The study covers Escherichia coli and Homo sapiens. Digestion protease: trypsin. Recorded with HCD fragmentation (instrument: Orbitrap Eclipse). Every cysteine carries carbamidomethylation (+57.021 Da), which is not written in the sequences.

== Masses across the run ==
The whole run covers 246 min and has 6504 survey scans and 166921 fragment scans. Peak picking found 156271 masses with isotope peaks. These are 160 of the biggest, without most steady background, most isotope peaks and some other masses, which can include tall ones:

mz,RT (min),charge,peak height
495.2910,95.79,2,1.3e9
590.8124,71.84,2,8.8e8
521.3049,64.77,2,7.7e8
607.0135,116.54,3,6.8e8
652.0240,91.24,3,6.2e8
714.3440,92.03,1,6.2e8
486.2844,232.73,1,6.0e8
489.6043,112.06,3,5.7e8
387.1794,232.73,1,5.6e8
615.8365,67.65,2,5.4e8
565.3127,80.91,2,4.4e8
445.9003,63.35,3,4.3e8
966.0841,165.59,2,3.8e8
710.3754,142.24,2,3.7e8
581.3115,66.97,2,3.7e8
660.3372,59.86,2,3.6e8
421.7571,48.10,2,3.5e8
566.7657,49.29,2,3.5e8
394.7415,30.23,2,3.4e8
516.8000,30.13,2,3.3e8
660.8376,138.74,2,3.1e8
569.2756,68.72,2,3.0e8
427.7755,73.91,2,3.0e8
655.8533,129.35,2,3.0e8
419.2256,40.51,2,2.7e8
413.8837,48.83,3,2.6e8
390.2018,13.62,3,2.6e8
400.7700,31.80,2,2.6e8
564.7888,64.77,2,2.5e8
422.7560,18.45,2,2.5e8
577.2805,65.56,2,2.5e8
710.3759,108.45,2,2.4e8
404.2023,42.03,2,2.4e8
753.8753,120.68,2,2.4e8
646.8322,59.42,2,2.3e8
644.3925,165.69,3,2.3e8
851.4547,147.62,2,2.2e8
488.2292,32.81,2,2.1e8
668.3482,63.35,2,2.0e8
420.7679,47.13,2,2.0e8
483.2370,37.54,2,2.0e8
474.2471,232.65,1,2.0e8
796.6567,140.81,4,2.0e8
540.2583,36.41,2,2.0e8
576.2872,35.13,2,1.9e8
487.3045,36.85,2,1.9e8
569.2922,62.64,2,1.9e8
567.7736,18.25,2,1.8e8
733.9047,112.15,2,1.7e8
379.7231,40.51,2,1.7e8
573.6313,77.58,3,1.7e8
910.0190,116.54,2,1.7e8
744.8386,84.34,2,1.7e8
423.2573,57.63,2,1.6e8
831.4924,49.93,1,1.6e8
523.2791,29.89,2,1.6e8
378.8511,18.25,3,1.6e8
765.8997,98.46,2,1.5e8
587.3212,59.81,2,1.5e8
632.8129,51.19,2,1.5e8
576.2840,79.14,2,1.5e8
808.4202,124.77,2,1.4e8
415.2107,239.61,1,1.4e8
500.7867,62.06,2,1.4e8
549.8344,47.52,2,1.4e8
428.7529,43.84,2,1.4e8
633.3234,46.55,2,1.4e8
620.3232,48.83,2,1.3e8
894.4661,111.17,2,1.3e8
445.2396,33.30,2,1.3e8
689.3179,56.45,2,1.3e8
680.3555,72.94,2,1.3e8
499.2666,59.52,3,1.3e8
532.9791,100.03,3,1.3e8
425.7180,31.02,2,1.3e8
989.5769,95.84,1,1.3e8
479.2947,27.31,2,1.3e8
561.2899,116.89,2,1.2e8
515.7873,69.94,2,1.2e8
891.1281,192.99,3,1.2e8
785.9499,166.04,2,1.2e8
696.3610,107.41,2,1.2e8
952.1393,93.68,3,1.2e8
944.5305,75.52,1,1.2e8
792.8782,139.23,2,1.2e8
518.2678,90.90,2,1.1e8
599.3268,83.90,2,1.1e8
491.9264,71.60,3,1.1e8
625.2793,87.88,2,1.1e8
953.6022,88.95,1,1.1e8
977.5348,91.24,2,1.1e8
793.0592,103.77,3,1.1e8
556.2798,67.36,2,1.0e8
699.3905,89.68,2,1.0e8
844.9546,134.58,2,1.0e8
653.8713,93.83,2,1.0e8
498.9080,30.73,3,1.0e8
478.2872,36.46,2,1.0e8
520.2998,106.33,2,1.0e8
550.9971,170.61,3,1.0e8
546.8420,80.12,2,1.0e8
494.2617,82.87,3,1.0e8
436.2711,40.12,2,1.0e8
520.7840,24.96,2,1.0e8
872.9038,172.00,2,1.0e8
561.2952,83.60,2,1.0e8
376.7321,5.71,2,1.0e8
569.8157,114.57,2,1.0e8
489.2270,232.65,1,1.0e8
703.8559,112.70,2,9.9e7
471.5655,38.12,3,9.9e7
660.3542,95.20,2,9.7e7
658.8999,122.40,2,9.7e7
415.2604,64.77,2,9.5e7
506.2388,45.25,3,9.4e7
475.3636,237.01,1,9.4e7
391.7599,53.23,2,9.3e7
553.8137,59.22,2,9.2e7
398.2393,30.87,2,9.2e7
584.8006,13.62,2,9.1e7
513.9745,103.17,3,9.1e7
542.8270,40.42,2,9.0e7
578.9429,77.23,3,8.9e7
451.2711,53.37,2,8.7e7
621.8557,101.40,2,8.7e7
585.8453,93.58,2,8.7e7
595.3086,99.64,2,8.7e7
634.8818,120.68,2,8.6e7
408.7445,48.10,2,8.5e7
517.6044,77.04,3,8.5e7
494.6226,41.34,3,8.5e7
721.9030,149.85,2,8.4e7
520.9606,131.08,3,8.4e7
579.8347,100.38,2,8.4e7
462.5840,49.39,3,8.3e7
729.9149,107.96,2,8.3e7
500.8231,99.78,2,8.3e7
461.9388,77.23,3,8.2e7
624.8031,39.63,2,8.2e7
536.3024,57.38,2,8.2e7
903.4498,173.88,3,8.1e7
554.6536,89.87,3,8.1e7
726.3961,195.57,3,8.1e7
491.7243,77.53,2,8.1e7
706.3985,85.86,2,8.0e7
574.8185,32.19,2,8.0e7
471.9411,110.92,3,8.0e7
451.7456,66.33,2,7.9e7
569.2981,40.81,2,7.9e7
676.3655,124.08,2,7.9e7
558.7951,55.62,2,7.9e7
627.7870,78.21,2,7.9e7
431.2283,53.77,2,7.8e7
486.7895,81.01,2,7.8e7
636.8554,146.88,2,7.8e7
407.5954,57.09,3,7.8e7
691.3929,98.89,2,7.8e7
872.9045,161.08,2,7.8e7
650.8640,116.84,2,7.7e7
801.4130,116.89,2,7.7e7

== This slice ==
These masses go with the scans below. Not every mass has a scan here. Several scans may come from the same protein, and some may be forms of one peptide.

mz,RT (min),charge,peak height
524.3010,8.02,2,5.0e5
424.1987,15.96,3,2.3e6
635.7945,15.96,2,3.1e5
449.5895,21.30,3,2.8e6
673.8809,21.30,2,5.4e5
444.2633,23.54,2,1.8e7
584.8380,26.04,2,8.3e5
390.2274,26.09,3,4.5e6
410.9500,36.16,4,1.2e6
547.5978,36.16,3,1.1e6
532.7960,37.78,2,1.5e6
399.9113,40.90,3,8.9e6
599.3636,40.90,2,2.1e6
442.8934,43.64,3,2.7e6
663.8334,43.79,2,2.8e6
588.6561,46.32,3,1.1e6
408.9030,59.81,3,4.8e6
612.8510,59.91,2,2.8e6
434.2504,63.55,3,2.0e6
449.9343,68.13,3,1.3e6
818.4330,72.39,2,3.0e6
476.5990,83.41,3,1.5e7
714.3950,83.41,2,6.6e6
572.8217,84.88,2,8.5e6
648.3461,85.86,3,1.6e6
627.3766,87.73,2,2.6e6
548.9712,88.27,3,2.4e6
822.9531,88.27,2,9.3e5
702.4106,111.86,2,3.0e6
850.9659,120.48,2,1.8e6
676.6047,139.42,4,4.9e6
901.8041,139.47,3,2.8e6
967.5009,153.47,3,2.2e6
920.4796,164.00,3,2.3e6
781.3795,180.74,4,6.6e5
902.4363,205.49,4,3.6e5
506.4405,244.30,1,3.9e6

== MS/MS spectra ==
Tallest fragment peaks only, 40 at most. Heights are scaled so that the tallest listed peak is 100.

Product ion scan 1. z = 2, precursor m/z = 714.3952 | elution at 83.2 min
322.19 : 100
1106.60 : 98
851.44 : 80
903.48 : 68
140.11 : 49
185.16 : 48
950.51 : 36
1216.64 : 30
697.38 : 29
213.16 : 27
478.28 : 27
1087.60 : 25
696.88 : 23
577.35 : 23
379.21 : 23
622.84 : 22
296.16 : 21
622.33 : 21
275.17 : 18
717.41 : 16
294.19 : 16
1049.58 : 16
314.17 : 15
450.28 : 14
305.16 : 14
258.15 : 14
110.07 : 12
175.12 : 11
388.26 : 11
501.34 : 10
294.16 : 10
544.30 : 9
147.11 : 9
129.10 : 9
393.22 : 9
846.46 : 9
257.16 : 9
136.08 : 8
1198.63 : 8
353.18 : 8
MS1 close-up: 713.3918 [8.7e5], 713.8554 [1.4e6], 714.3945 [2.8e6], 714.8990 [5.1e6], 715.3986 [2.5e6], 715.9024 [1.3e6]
Best candidate: K[+56.0262]HGVVPLATYMR [90%]
Ions assigned:
322.19  b2
1106.60  y10
851.44  y7
950.51  y8
478.28  b4
577.35  b5
379.21  b3
622.84  y11 2+ M+1
622.33  y11 2+
294.19  a2
1049.58  y9
450.28  a4
305.16  b2-NH3
110.07  Imm-H
175.12  y1
294.16  int(HGV)
393.22  int(HGVV)
136.08  Imm-Y

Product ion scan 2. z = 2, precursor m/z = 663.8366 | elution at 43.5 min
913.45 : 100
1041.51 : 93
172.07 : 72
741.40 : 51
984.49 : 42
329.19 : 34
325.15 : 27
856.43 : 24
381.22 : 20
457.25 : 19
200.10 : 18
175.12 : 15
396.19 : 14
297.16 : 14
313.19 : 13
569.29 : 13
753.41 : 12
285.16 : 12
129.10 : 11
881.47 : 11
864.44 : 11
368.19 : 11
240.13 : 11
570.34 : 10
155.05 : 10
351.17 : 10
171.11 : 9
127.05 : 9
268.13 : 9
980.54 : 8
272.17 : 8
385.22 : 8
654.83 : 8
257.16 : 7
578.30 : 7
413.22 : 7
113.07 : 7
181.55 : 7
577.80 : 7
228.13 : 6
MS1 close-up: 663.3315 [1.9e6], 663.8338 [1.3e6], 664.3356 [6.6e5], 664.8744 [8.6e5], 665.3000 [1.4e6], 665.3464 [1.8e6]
Best candidate: GMGTVQK[+56.0262]GMPHK [40%]
Ions assigned:
381.22  y3
569.29  y5
753.41  y6
129.10  y1-H2O
881.47  y7
864.44  y7-NH3
980.54  y8
654.83  parent-H2O 2+

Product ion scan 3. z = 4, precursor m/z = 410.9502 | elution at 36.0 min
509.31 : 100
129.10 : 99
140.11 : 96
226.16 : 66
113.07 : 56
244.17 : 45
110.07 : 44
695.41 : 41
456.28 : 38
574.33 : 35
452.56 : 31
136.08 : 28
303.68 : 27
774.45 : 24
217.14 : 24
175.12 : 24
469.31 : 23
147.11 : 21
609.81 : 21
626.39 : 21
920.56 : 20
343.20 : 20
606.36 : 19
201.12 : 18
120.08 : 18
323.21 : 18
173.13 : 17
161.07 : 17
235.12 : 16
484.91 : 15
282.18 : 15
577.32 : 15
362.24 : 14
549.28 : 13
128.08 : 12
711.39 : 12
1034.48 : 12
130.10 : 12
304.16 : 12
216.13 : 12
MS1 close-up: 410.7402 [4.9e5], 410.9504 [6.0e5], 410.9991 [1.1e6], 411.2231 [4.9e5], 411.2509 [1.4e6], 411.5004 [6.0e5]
Best candidate: GMPHK[+56.0262]CYHGK[+56.0262]TGR [90%]
Ions assigned:
110.07  Imm-H
574.33  y5
452.56  y10 3+
136.08  Imm-Y
175.12  y1
609.81  y9 2+
343.20  int(GK[+56.0262]T)
161.07  a2
484.91  y11 3+
711.39  y6
1034.48  y8

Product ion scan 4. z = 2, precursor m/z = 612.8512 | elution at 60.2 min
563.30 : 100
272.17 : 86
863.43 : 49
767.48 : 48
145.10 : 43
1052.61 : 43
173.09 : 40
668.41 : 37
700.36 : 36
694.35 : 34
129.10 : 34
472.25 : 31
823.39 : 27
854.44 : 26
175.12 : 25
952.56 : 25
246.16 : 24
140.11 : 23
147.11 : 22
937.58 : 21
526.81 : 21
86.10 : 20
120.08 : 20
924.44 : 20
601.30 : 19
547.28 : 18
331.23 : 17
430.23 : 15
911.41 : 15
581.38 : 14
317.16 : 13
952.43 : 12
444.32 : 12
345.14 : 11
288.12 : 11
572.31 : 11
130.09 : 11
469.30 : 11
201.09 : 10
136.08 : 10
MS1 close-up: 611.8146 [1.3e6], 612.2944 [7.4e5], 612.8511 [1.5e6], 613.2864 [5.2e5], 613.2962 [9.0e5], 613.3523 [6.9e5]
Best candidate: TADGIVSHLK[+56.0262]K [90%]
Ions assigned:
767.48  y6
145.10  a2
1052.61  y9
173.09  b2
668.41  y5
129.10  y1-H2O
147.11  y1
937.58  y8
526.81  y9 2+
86.10  Imm-L/I
331.23  y2
581.38  y4
444.32  y3
345.14  b4
288.12  b3
130.09  y1-NH3
469.30  y8 2+

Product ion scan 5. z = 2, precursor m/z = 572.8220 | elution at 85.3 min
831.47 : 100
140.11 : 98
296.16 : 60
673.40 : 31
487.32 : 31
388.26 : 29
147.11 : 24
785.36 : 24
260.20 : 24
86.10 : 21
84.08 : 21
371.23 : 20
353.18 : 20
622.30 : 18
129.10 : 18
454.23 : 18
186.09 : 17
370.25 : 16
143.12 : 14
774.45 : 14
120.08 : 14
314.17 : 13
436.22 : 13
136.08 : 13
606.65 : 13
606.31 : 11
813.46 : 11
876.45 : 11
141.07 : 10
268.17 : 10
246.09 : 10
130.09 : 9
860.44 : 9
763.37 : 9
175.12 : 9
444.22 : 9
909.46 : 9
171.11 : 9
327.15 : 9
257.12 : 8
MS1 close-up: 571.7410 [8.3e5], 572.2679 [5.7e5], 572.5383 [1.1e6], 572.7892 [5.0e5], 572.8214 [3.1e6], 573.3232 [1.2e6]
Best candidate: EK[+56.0262]GTWVQLK [90%]
Ions assigned:
831.47  y7
296.16  b2-H2O
673.40  y5
487.32  y4
388.26  y3
147.11  y1
260.20  y2
86.10  Imm-L/I
84.08  Imm-K-NH3
371.23  y3-NH3
353.18  b3-H2O
129.10  y1-H2O
454.23  b4-H2O
370.25  y3-H2O
774.45  y6
314.17  b2
813.46  y7-H2O
130.09  y1-NH3
444.22  int(GTWV)

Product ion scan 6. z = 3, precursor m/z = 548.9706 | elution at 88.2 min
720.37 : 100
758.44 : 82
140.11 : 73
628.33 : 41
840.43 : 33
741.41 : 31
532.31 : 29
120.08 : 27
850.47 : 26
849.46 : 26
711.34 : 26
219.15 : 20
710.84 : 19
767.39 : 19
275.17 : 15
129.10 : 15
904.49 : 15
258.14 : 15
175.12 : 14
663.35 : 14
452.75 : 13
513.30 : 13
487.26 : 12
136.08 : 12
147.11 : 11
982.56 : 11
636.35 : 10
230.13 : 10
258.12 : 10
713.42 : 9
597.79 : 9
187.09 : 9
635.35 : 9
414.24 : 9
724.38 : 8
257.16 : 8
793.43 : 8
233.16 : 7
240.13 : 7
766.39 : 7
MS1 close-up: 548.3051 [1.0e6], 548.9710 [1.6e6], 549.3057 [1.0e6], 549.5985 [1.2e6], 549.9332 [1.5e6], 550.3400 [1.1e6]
Best candidate: KGDIVDIK[+56.0262]GMGTVQK [90%]
Ions assigned:
720.37  y7
628.33  b6
741.41  b7
532.31  y5
275.17  y2
129.10  y1-H2O
904.49  y8
258.14  y2-NH3
663.35  y6
452.75  y8 2+
513.30  b5
487.26  y13 3+
147.11  y1
982.56  b9
713.42  a7
414.24  b4
724.38  b7-NH3
257.16  y2-H2O

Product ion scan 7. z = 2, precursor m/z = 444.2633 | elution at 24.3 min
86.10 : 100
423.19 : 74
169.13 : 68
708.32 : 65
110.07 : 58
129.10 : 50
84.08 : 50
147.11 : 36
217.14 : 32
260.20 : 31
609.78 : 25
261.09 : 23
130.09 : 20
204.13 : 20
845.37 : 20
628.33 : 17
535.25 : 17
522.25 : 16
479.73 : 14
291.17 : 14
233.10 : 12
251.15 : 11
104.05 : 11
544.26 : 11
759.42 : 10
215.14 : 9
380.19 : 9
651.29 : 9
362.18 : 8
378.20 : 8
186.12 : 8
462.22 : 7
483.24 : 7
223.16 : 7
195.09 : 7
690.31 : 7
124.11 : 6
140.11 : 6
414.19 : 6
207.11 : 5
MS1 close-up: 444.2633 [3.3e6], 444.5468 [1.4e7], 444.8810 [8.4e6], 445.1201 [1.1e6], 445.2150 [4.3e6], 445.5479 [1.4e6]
Best candidate: KGDIVDIK [99%]
Ions assigned:
86.10  Imm-L/I
129.10  y1-H2O
84.08  Imm-K-NH3
147.11  y1
260.20  y2
130.09  y1-NH3
628.33  b6
759.42  y7
186.12  b2
Further peaks fit a co-eluting peptide: LMELHGEGSSSGK [z=3] - y2 204.13, y3 291.17, y4 378.20, y6 522.25, y7 651.29, y8 708.32, y9 845.37

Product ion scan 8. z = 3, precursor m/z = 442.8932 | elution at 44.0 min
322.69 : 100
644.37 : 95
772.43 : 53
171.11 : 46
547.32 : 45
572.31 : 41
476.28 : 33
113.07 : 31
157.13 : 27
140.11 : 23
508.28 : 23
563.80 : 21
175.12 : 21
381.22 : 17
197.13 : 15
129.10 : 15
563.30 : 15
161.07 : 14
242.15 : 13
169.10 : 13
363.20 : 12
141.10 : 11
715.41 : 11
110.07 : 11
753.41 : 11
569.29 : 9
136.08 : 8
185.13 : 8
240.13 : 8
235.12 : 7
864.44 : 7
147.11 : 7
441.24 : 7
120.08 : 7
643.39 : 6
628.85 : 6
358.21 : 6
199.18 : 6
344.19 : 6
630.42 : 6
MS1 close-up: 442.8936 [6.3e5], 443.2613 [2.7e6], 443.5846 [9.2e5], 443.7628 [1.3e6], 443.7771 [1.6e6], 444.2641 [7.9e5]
Best candidate: GMGTVQK[+56.0262]GMPHK [40%]
Ions assigned:
381.22  y3
129.10  y1-H2O
161.07  a2
110.07  Imm-H
753.41  y6
569.29  y5
864.44  y7-NH3
147.11  y1

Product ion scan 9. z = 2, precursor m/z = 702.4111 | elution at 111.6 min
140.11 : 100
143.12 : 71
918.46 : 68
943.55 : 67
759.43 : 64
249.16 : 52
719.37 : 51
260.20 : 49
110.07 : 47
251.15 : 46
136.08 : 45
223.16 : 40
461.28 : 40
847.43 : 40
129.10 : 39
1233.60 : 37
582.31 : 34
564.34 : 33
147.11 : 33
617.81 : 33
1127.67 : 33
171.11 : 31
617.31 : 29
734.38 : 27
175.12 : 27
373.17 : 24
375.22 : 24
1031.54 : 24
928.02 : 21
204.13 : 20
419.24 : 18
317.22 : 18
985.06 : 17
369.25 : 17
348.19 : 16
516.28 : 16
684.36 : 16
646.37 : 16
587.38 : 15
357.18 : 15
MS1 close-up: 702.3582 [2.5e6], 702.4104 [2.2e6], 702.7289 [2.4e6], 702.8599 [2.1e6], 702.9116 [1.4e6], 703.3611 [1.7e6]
Compared with scan 7, the neutral mass is about 516.30 Da heavier. Recurring here: that scan's y1, y2 and y7.
Best candidate: IYK[+56.0262]K[+56.0262]GDIVDIK [90%]
Ions assigned:
943.55  y8
759.43  y7
249.16  a2
260.20  y2
136.08  Imm-Y
461.28  b3
129.10  y1-H2O
564.34  y9 2+
147.11  y1
1127.67  y9
375.22  y3
587.38  y5
357.18  int(K[+56.0262]GD)

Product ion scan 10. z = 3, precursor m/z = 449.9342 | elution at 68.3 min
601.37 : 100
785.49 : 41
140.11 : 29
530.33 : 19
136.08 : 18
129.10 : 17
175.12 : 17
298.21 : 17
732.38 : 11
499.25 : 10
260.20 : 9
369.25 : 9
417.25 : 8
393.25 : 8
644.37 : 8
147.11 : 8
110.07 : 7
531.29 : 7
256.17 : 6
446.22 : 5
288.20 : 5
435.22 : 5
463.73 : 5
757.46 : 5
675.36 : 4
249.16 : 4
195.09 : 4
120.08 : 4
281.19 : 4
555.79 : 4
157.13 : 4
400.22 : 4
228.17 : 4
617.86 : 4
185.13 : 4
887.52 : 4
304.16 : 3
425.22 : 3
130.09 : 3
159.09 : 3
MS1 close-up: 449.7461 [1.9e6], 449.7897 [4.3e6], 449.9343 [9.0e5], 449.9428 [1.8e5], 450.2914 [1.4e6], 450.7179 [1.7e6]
Best candidate: IYK[+56.0262]KGDIVDIK [30%]
Ions assigned:
136.08  Imm-Y
129.10  y1-H2O
260.20  y2
147.11  y1
249.16  a2
617.86  y10 2+
887.52  y8
130.09  y1-NH3

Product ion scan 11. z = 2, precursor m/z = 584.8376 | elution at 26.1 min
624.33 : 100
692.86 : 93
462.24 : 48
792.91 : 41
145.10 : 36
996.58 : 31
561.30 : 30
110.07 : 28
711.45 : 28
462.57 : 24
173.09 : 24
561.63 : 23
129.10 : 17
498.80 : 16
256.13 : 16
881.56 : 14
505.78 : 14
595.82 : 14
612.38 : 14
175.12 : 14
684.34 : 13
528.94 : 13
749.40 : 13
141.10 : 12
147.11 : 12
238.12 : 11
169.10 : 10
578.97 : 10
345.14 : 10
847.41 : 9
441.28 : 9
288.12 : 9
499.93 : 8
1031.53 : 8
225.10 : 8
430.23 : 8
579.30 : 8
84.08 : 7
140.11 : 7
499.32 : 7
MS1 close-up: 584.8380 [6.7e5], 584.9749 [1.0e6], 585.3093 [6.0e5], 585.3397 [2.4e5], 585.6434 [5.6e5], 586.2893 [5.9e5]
Relative to scan 4, the neutral mass is about 56.03 Da lighter. The peaks in common include that scan's b2, b3, b4 and y1. Moved by the same mass, divided by the ion's charge: that scan's y5 to 612.38, y6 to 711.45, y8 to 881.56, y8 2+ to 441.28, y9 to 996.58.
Best candidate: TADGIVSHLKK [99%]
Ions assigned:
145.10  a2
996.58  y9
110.07  Imm-H
711.45  y6
173.09  b2
129.10  y1-H2O
498.80  y9 2+
881.56  y8
612.38  y5
147.11  y1
345.14  b4
441.28  y8 2+
288.12  b3
84.08  Imm-K-NH3

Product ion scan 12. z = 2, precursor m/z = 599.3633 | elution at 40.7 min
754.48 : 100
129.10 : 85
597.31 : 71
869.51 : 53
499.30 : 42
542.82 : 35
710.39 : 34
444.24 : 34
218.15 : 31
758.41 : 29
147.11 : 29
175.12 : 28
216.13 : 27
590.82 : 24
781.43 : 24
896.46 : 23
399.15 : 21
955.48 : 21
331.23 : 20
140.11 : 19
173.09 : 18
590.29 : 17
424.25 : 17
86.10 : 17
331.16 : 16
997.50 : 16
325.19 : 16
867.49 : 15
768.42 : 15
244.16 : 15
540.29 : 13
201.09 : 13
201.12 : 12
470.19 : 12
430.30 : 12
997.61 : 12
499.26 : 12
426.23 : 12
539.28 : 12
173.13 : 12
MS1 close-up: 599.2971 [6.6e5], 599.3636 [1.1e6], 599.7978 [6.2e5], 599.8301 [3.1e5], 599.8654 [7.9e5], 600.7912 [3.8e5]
Best candidate: LSKDPNIVIAK [99%]
Ions assigned:
754.48  y7
129.10  y1-H2O
869.51  y8
499.30  y9 2+
542.82  y10 2+
444.24  b4
218.15  y2
147.11  y1
216.13  int(SK)
331.23  y3
424.25  int(PNIV)
86.10  Imm-L/I
331.16  int(SKD)
325.19  int(PNI)
867.49  b8
768.42  b7
201.12  b2
430.30  y4
997.61  y9
426.23  b4-H2O
173.13  a2
Further peaks fit a co-eluting peptide: EATDAIGHLDR [z=2] - y1 175.12, b2 201.09, y4 540.29, y5 597.31, y6 710.39, y7 781.43, y8 896.46, y9 997.50

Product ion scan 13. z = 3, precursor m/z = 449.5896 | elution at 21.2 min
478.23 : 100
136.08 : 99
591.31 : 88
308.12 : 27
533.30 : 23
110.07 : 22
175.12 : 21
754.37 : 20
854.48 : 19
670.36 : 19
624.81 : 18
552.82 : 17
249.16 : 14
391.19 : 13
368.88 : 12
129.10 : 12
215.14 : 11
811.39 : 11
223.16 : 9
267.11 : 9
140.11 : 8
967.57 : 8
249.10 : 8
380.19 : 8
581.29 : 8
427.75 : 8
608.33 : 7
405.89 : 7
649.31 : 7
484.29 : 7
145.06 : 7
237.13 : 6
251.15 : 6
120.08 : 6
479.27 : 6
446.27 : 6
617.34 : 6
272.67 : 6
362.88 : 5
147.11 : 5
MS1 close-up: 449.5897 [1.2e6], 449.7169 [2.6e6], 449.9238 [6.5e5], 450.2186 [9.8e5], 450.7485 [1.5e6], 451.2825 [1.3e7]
Best candidate: IEHIK[+56.0262]HSK[+56.0262]SR [90%]
Ions assigned:
533.30  y4
110.07  Imm-H
175.12  y1
854.48  y6
670.36  y5
552.82  y8 2+
368.88  y8 3+
215.14  a2
967.57  y7
380.19  b3
427.75  y6 2+
608.33  y9-H2O 2+
484.29  y7 2+
446.27  y3
617.34  y9 2+

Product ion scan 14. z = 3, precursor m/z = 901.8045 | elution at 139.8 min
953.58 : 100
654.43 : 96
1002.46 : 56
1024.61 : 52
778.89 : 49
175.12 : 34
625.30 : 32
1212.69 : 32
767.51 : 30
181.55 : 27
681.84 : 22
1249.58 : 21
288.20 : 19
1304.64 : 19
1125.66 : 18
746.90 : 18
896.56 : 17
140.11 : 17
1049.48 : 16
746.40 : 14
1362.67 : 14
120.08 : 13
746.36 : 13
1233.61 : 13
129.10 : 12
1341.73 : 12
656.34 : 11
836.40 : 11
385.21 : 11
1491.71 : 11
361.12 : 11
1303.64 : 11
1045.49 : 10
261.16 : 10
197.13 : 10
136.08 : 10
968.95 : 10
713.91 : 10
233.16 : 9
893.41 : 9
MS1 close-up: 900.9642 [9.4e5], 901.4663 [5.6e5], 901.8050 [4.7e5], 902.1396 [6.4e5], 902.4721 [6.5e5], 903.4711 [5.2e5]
Best candidate: KTFSHELSDFGLESTAGEIPVVAIR [99%]
Ions assigned:
953.58  y9
654.43  y6
1024.61  y10
175.12  y1
625.30  b11 2+
1212.69  y12
767.51  y7
681.84  b12 2+
1249.58  b11
288.20  y2
1125.66  y11
896.56  y8
1362.67  b12
120.08  Imm-F
746.36  b13 2+
1341.73  y13
1491.71  b13
1045.49  b9
197.13  int(PV)
968.95  b18 2+

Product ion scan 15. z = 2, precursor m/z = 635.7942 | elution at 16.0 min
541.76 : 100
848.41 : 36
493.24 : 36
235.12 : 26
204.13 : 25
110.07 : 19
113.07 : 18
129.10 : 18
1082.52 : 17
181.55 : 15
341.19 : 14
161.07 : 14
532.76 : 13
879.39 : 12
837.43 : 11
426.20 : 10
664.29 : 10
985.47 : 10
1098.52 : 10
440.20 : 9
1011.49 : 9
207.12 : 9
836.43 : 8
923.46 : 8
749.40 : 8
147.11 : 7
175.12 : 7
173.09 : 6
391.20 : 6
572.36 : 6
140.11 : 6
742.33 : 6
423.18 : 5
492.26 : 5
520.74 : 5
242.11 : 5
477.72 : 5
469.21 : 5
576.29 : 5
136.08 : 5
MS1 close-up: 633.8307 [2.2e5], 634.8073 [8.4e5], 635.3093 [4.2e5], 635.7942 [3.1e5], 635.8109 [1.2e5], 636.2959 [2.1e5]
Compared with scan 3, this peptide measures about 370.20 Da lighter. Shifted by that mass: that scan's y5 to 204.13 (y2 here), y6 to 341.19 (y3 here), y8 to 664.29 (y5 here).
Best candidate: GMPHK[+56.0262]CYHGK [90%]
Ions assigned:
541.76  y8 2+
848.41  y6
493.24  y7 2+
235.12  int(PH)
204.13  y2
110.07  Imm-H
129.10  y1-H2O
1082.52  y8
341.19  y3
161.07  a2
879.39  int(PHK[+56.0262]CYH)
664.29  y5
985.47  y7
207.12  int(PH-CO)
147.11  y1
742.33  int(PHK[+56.0262]CY)
423.18  b4
136.08  Imm-Y

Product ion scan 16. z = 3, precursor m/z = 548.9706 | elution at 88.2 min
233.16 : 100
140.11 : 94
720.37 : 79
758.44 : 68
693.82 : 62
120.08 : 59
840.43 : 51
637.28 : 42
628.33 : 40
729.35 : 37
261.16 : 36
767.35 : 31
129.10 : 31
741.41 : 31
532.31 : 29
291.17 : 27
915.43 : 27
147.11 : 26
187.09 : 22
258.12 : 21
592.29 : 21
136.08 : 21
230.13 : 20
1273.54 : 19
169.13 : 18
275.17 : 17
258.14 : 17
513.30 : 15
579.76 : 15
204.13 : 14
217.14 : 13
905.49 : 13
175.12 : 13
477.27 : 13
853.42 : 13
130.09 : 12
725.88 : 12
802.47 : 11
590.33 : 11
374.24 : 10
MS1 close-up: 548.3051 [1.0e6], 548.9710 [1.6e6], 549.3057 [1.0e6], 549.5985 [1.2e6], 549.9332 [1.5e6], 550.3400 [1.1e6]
Same precursor as scan 6 and at about the same time. Shared peaks include scan 6's b5, b6, b7, y1, y2, y5 and y7.
Best candidate: KGDIVDIK[+56.0262]GMGTVQK [90%]
Ions assigned:
720.37  y7
628.33  b6
129.10  y1-H2O
741.41  b7
532.31  y5
147.11  y1
275.17  y2
258.14  y2-NH3
513.30  b5
130.09  y1-NH3
374.24  y3

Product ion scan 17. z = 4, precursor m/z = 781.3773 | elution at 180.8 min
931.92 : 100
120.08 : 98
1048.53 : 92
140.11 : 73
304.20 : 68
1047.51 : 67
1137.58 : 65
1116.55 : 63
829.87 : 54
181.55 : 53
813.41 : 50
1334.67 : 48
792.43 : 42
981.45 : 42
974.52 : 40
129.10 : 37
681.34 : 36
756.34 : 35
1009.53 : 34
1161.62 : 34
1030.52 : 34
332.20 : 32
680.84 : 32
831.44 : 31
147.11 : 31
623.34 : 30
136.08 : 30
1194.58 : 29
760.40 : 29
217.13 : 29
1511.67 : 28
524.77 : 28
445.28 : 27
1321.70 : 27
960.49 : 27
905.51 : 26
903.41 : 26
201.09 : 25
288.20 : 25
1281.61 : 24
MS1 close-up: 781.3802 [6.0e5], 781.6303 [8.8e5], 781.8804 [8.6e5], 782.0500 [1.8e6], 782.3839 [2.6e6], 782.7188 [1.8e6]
Best candidate: K[+56.0262]FISDKDASIVGFFDDSFSEAHSEFLK [85%]
Ions assigned:
931.92  y16 2+
120.08  Imm-F
1048.53  b9
304.20  a2
1047.51  y9
829.87  y14 2+
981.45  y17 2+
129.10  y1-H2O
756.34  y13 2+
1161.62  b10
1030.52  b9-H2O
332.20  b2
831.44  y7
147.11  y1
623.34  y5
1194.58  y10
760.40  y6
1511.67  y13
524.77  b9 2+
445.28  b3
960.49  y8
903.41  y15 2+
201.09  int(EA)
1281.61  y11

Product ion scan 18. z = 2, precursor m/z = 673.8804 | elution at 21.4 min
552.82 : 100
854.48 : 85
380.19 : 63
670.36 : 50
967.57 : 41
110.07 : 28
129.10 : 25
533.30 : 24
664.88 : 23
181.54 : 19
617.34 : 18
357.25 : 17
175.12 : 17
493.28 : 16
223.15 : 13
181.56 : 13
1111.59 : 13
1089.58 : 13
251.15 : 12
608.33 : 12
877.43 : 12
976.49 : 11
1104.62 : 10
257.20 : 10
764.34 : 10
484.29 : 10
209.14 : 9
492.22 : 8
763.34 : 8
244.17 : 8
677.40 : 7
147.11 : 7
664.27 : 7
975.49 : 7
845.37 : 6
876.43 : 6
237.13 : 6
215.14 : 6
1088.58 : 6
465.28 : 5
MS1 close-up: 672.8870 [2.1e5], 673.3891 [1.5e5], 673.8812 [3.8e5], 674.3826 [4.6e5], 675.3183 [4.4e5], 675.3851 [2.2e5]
Same neutral mass as scan 13, at another charge and at about the same time. Recurring here: that scan's y1, y4, y5, y6, y7, y7 2+, y8 2+ and y9 2+.
Best candidate: IEHIK[+56.0262]HSK[+56.0262]SR [90%]
Ions assigned:
552.82  y8 2+
854.48  y6
380.19  b3
670.36  y5
967.57  y7
110.07  Imm-H
533.30  y4
664.88  parent-H2O 2+
617.34  y9 2+
175.12  y1
493.28  b4
223.15  int(HI-CO)
251.15  int(HI)
608.33  y9-H2O 2+
1104.62  y8
484.29  y7 2+
677.40  b5
215.14  a2
465.28  a4

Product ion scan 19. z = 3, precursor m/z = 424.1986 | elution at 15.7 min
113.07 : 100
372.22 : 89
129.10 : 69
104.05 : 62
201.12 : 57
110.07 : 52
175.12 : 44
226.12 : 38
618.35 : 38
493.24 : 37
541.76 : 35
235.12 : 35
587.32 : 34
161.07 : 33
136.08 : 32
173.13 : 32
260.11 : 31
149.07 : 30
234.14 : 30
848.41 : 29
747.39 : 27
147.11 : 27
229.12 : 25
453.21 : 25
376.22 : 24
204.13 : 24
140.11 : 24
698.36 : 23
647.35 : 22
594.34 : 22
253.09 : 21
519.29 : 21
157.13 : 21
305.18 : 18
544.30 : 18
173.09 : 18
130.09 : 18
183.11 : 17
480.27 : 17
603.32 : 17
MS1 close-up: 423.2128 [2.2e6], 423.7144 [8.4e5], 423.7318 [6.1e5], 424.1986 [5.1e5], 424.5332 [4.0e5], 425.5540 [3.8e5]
Same neutral mass as scan 15, in a different charge state and at about the same time. Recurring here: that scan's y1, y2, y6, y7 2+ and y8 2+.
Best candidate: GMPHK[+56.0262]CYHGK [90%]
Ions assigned:
129.10  y1-H2O
104.05  Imm-M
110.07  Imm-H
493.24  y7 2+
541.76  y8 2+
161.07  a2
136.08  Imm-Y
848.41  y6
147.11  y1
204.13  y2
130.09  y1-NH3

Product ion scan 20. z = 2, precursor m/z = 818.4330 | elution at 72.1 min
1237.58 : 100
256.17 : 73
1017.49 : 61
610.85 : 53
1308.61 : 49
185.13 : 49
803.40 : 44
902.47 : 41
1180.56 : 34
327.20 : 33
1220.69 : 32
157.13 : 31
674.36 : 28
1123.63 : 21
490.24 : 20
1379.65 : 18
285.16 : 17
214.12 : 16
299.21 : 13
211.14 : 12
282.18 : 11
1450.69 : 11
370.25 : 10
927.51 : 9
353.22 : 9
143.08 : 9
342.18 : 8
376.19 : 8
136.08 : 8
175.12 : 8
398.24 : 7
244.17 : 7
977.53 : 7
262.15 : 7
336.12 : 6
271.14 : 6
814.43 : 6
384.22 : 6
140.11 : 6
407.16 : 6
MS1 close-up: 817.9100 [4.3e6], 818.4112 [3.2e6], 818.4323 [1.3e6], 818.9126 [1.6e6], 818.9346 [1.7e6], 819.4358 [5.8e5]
Best candidate: EATNPPVIQEEK[+56.0262]PK [20%] or EATNPPVIQEEKPK[+56.0262] [20%]
Ions assigned (top candidate):
610.85  y10 2+
1220.69  y10
1123.63  y9
927.51  y7
244.17  y2
814.43  y6

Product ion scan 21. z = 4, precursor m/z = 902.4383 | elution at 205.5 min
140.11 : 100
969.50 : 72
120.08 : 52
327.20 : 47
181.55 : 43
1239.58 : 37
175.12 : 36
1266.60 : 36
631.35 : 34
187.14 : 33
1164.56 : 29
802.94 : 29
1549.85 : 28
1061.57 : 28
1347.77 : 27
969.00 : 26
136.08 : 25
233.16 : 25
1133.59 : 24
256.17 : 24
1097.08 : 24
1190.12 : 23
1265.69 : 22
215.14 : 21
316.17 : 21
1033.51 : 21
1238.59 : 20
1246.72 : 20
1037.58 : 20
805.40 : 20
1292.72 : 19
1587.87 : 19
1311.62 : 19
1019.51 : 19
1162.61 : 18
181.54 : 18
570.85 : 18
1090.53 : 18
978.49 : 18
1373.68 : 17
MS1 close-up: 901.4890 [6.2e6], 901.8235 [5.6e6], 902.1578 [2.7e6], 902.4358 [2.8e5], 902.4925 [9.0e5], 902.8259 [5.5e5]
Best candidate: no confident match

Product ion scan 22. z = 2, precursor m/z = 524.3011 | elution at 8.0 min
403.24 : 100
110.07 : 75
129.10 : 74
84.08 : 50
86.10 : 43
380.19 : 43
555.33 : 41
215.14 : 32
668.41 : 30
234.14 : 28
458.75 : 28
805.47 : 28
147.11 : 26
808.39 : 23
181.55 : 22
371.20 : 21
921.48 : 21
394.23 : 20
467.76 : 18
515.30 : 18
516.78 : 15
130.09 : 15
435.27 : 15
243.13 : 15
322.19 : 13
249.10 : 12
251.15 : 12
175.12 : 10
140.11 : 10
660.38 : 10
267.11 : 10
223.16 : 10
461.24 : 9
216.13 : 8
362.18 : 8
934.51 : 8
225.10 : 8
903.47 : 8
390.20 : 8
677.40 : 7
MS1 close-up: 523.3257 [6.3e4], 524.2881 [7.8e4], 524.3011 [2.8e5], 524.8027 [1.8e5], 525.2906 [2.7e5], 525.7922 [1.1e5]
Compared with scan 18, the neutral mass is about 299.16 Da lighter. Recurring here: that scan's b3 and b5. Moved by the same mass: scan 18's y4 to 234.14 (y2 here), y5 to 371.20 (y3 here), y6 to 555.33 (y4 here), y7 to 668.41 (y5 here), y8 to 805.47 (y6 here).
Best candidate: IEHIK[+56.0262]HSK [90%]
Ions assigned:
403.24  y6 2+
110.07  Imm-H
129.10  y1-H2O
84.08  Imm-K-NH3
86.10  Imm-L/I
380.19  b3
555.33  y4
215.14  a2
668.41  y5
234.14  y2
458.75  y7-H2O 2+
805.47  y6
147.11  y1
371.20  y3
394.23  y6-H2O 2+
467.76  y7 2+
515.30  parent-H2O 2+
130.09  y1-NH3
435.27  int(HIK[+56.0262])
243.13  b2
322.19  int(K[+56.0262]H)
249.10  int(EH-H2O)
251.15  int(HI)
267.11  int(EH)
223.16  int(HI-CO)
216.13  y2-H2O
362.18  b3-H2O
934.51  y7
225.10  int(HS)
677.40  b5

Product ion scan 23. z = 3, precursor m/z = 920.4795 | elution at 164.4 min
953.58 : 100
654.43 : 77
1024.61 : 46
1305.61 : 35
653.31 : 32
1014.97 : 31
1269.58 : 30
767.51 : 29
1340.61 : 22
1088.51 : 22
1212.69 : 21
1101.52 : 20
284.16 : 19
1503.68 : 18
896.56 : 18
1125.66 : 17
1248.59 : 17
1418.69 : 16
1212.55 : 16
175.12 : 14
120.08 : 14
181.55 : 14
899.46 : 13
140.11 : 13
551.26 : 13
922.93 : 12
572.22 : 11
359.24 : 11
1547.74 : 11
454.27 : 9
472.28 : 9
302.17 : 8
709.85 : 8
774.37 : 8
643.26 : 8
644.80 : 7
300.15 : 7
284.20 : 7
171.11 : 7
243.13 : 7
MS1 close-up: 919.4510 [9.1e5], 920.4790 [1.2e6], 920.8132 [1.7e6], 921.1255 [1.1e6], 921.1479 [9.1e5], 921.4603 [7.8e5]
Relative to scan 14, this peptide measures about 56.03 Da heavier. Recurring here: that scan's y1, y6, y7, y8, y9, y10, y11 and y12. Shifted by that mass, divided by the ion's charge: that scan's b9 to 1101.52, b11 to 1305.61, b11 2+ to 653.31, b12 to 1418.69, b12 2+ to 709.85.
Best candidate: K[+56.0262]TFSHELSDFGLESTAGEIPVVAIR [70%] or [+56.0262]-KTFSHELSDFGLESTAGEIPVVAIR [20%]
Ions assigned (top candidate):
953.58  y9
654.43  y6
1024.61  y10
1305.61  b11
653.31  b11 2+
767.51  y7
1212.69  y12
1101.52  b9
896.56  y8
1125.66  y11
1248.59  b10
1418.69  b12
175.12  y1
120.08  Imm-F
899.46  b7
551.26  b9 2+
359.24  y3
1547.74  b13
709.85  b12 2+
774.37  b13 2+
300.15  int(GLE)
284.20  int(VAI)
171.11  int(GL)
243.13  int(EL)

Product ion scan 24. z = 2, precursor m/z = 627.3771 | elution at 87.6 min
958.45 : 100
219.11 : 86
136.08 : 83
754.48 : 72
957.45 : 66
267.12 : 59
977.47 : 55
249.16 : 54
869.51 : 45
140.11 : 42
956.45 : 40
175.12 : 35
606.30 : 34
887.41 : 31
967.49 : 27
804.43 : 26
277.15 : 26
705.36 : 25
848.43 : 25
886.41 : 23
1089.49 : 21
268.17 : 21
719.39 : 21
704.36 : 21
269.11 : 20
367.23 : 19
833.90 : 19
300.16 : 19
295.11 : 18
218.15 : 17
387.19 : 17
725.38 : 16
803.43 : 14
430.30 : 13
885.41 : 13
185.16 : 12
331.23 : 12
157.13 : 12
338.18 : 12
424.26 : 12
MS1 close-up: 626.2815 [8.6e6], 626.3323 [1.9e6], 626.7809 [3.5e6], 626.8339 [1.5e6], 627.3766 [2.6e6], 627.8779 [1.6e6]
Best candidate: LSK[+56.0262]DPNIVIAK [40%]
Ions assigned:
754.48  y7
869.51  y8
367.23  b3-H2O
218.15  y2
430.30  y4
331.23  y3

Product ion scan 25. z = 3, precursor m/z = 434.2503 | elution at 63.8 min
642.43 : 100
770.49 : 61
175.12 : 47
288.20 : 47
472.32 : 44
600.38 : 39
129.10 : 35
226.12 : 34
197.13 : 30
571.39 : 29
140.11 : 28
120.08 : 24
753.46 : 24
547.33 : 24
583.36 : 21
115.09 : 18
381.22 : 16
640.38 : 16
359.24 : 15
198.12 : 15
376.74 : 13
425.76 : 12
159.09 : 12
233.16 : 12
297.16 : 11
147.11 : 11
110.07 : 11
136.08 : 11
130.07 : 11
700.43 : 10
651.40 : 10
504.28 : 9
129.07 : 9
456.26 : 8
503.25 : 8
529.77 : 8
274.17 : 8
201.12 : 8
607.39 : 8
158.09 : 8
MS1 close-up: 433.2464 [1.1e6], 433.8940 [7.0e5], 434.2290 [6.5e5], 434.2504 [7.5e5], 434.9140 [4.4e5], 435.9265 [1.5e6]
Best candidate: EKGTWVQLK[+56.0262]R [40%]
Ions assigned:
175.12  y1
472.32  y3
600.38  y4
583.36  y4-NH3
359.24  y2
159.09  Imm-W
297.16  b3-H2O
158.09  y1-NH3

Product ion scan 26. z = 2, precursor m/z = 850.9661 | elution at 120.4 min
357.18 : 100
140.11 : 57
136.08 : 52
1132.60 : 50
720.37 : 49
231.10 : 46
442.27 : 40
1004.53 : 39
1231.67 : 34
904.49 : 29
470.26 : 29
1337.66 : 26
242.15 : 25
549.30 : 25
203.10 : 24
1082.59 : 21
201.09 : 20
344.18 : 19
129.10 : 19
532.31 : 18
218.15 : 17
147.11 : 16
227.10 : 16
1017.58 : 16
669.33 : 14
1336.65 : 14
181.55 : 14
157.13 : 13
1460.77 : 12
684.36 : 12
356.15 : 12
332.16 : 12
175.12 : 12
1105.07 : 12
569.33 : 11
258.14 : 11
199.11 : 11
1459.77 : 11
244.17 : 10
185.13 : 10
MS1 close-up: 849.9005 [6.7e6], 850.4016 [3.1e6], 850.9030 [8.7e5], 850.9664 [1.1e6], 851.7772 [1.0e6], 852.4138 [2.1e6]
Against scan 6, the neutral mass is about 56.03 Da heavier. Recurring here: that scan's y1, y5, y7 and y8. Shifted by that mass: scan 6's b4 to 470.26, b5 to 569.33, b6 to 684.36.
Best candidate: K[+56.0262]GDIVDIK[+56.0262]GMGTVQK [90%]
Ions assigned:
357.18  b3
1132.60  y10
720.37  y7
442.27  a4
1231.67  y11
904.49  y8
470.26  b4
242.15  b2
129.10  y1-H2O
532.31  y5
147.11  y1
1017.58  y9
157.13  a1
684.36  b6
569.33  b5
258.14  y2-NH3

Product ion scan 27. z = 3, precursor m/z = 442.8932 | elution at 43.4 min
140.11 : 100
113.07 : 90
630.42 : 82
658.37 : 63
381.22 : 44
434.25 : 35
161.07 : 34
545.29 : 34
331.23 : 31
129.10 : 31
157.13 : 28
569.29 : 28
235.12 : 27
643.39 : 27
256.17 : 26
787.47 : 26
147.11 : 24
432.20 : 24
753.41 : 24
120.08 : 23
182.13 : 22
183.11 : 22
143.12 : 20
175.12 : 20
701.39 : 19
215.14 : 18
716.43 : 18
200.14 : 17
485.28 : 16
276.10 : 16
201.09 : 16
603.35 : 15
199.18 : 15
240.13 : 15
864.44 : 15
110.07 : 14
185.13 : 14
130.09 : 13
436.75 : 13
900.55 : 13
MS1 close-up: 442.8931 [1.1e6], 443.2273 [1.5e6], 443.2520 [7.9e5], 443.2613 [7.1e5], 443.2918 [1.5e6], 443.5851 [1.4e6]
Best candidate: GMGTVQK[+56.0262]GMPHK [40%]
Ions assigned:
381.22  y3
161.07  a2
129.10  y1-H2O
569.29  y5
147.11  y1
753.41  y6
864.44  y7-NH3
110.07  Imm-H
130.09  y1-NH3

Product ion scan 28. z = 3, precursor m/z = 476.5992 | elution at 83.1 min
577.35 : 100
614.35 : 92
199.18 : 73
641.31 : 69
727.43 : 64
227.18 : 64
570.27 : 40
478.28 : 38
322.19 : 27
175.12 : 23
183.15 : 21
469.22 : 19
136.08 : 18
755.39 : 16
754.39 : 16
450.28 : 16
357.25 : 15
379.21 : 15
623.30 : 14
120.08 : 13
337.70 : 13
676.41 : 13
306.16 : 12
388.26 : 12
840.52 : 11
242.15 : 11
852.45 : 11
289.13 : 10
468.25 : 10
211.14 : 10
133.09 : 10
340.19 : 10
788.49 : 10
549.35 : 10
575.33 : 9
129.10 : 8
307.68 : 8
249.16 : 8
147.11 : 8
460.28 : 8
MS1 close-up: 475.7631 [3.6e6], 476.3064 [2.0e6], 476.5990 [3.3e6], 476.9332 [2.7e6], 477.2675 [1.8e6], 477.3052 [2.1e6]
Same neutral mass as scan 1, in a different charge state and at about the same time. Recurring here: scan 1's b2, b3, b4, b5 and y1.
Best candidate: K[+56.0262]HGVVPLATYMR [85%] or [+56.0262]-KHGVVPLATYMR [5%]
Ions assigned (top candidate):
577.35  b5
641.31  y5
570.27  y4
478.28  b4
322.19  b2
175.12  y1
183.15  int(PL-CO)
469.22  y3
136.08  Imm-Y
754.39  y6
450.28  a4
379.21  b3
623.30  y5-H2O
337.70  b6 2+
306.16  y2
289.13  y2-NH3
211.14  int(PL)
549.35  a5

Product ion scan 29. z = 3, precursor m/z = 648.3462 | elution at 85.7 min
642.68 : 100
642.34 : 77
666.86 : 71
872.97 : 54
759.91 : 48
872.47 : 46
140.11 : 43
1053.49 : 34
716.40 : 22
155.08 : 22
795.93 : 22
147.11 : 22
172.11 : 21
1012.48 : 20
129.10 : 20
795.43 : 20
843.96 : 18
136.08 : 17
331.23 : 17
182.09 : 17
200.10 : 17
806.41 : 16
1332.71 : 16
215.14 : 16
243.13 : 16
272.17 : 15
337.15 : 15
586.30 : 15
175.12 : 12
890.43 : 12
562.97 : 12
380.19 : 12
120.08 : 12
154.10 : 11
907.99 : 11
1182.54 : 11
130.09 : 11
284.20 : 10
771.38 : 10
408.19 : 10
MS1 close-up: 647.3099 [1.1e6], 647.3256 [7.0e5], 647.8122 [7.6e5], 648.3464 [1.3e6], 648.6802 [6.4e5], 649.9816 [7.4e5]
Best candidate: QAGPASVPLRTEEEFK[+56.0262]K [90%]
Ions assigned:
642.68  parent-NH3 3+
642.34  parent-H2O 3+
666.86  y10 2+
872.97  y15 2+ M+1
759.91  y12 2+
872.47  y15 2+
716.40  y11 2+
155.08  int(GP)
795.93  y13 2+ M+1
147.11  y1
172.11  a2
129.10  y1-H2O
795.43  y13 2+
843.96  y14 2+
331.23  y2
182.09  b2-H2O
200.10  b2
1332.71  y10
337.15  b4-NH3
562.97  y14 3+
120.08  Imm-F
907.99  y16 2+
130.09  y1-NH3
408.19  b5-NH3

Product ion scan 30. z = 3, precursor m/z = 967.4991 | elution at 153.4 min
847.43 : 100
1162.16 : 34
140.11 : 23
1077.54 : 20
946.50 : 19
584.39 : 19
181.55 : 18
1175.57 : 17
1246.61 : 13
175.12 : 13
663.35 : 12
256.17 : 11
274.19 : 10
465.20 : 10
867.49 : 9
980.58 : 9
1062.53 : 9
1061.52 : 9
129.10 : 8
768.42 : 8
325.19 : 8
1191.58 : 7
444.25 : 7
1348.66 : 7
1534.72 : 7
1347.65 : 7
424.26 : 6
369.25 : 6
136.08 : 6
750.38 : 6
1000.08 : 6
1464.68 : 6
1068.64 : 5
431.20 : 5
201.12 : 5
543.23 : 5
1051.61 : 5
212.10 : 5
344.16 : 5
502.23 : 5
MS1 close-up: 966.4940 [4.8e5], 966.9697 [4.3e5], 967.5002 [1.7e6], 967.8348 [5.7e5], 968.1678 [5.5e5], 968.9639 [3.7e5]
Best candidate: LSKDPNIVIAK[+56.0262]MDATANDVPSPYEVR via the M+1 peak [90%]
Ions assigned:
847.43  y7
946.50  y8
1175.57  y10
1246.61  y11
175.12  y1
663.35  y5
256.17  int(AK[+56.0262])
274.19  y2
867.49  b8
980.58  b9
1062.53  y9 M+1
1061.52  y9
768.42  b7
325.19  int(PNI)
444.25  b4
1348.66  y12 M+1
1347.65  y12
424.26  int(PNIV)
369.25  int(IAK[+56.0262])
136.08  Imm-Y
750.38  y6
431.20  int(K[+56.0262]MD)
201.12  b2
1051.61  b10
212.10  int(PN)
502.23  int(AK[+56.0262]MD)

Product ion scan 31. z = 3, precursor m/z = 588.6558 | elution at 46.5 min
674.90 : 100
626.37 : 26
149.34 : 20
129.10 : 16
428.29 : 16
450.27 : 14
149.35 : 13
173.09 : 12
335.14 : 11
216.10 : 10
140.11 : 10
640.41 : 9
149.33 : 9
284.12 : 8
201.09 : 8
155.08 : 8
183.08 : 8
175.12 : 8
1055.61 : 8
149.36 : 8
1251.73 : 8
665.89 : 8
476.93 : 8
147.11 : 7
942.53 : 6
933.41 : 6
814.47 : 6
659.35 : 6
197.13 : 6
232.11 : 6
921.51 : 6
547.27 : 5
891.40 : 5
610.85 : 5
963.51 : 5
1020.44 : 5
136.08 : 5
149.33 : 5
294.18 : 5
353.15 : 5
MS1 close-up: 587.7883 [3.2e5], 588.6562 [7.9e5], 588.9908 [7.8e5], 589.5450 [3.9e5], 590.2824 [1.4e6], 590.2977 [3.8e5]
Best candidate: EATNPPVIQEEKPK[+56.0262]K [85%]
Ions assigned:
674.90  y11 2+
626.37  y10 2+
129.10  y1-H2O
428.29  y3
173.09  a2
216.10  int(TN)
284.12  b3-H2O
201.09  b2
183.08  b2-H2O
1055.61  y8
1251.73  y10
665.89  y11-H2O 2+
147.11  y1
942.53  y7
814.47  y6
197.13  int(PV)
294.18  int(PPV)

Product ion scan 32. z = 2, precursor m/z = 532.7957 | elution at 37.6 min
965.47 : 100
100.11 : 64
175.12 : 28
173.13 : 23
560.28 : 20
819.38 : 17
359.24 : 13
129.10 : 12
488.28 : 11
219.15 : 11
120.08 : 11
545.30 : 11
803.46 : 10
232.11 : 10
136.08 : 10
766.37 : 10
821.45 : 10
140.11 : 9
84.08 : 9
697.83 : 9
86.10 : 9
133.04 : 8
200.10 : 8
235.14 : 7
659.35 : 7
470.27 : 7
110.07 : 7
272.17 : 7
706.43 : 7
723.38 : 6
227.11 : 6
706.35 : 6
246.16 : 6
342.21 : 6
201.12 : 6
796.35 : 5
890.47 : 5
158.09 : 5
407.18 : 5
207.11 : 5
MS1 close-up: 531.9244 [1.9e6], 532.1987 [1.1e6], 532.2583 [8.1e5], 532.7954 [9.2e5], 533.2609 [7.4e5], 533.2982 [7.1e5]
Best candidate: SRDSFLK[+56.0262]R [90%]
Ions assigned:
175.12  y1
359.24  y2
120.08  Imm-F
821.45  y6
86.10  Imm-L/I
706.43  y5
227.11  b2-NH3
706.35  b6
342.21  y2-NH3
890.47  b7
158.09  y1-NH3

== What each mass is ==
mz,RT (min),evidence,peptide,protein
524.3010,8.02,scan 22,IEHIK[+56.0262]HSK,RPL21
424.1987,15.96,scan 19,GMPHK[+56.0262]CYHGK,RPL21
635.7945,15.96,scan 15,GMPHK[+56.0262]CYHGK,RPL21
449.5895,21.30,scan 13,IEHIK[+56.0262]HSK[+56.0262]SR,RPL21
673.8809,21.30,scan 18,IEHIK[+56.0262]HSK[+56.0262]SR,RPL21
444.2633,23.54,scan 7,KGDIVDIK,RPL21
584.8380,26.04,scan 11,TADGIVSHLKK,PDIA3
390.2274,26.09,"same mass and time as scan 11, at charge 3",TADGIVSHLKK,PDIA3
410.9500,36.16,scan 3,GMPHK[+56.0262]CYHGK[+56.0262]TGR,RPL21
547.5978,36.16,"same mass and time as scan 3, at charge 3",GMPHK[+56.0262]CYHGK[+56.0262]TGR,RPL21
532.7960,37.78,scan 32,SRDSFLK[+56.0262]R,RPL21
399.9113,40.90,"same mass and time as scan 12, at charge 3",LSKDPNIVIAK,PDIA3
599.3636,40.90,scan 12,LSKDPNIVIAK,PDIA3
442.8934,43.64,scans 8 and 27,GMGTVQK[+56.0262]GMPHK (only a guess),"RPL21, if the peptide is right"
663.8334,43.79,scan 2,GMGTVQK[+56.0262]GMPHK (only a guess),"RPL21, if the peptide is right"
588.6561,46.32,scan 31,EATNPPVIQEEKPK[+56.0262]K,PDIA3
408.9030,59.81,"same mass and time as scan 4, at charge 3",TADGIVSHLK[+56.0262]K,PDIA3
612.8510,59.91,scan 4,TADGIVSHLK[+56.0262]K,PDIA3
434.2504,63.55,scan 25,EKGTWVQLK[+56.0262]R (only a guess),"RPL21, if the peptide is right"
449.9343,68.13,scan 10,IYK[+56.0262]KGDIVDIK (only a guess),"RPL21, if the peptide is right"
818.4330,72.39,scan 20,EATNPPVIQEEK[+56.0262]PK (only a guess),"PDIA3, if the peptide is right"
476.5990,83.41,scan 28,K[+56.0262]HGVVPLATYMR (site uncertain),RPL21
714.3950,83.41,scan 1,K[+56.0262]HGVVPLATYMR,RPL21
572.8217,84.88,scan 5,EK[+56.0262]GTWVQLK,RPL21
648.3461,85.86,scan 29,QAGPASVPLRTEEEFK[+56.0262]K,PDIA3
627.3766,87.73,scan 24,LSK[+56.0262]DPNIVIAK (only a guess),"PDIA3, if the peptide is right"
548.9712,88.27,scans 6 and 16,KGDIVDIK[+56.0262]GMGTVQK,RPL21
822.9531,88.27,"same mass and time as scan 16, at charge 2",KGDIVDIK[+56.0262]GMGTVQK,RPL21
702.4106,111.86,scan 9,IYK[+56.0262]K[+56.0262]GDIVDIK,RPL21
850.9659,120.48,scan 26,K[+56.0262]GDIVDIK[+56.0262]GMGTVQK,RPL21
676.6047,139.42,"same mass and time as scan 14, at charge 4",KTFSHELSDFGLESTAGEIPVVAIR,PDIA3
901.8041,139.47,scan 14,KTFSHELSDFGLESTAGEIPVVAIR,PDIA3
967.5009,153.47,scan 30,LSKDPNIVIAK[+56.0262]MDATANDVPSPYEVR via the M+1 peak,PDIA3
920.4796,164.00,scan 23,K[+56.0262]TFSHELSDFGLESTAGEIPVVAIR (site uncertain),PDIA3
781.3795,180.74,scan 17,K[+56.0262]FISDKDASIVGFFDDSFSEAHSEFLK,PDIA3
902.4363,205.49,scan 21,not assigned,-
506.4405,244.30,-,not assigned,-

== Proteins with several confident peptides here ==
- Scans 1, 3, 5, 6, 7, 9, 13, 15, 16, 18, 19, 22, 26, 28 and 32: 10 peptides of Large ribosomal subunit protein eL21 (RPL21, P46778). These scans cover residues 21-63, 93-108 and 121-129 of its 160 residues. Scans 2, 8, 10, 25 and 27 may belong here too.
- Scans 4, 11, 12, 14, 17, 23, 29, 30 and 31: 7 peptides of Protein disulfide-isomerase A3 (PDIA3, P30101). These scans cover residues 120-173, 305-329, 423-448 and 483-497 of its 505 residues. Scans 20 and 24 may belong here too.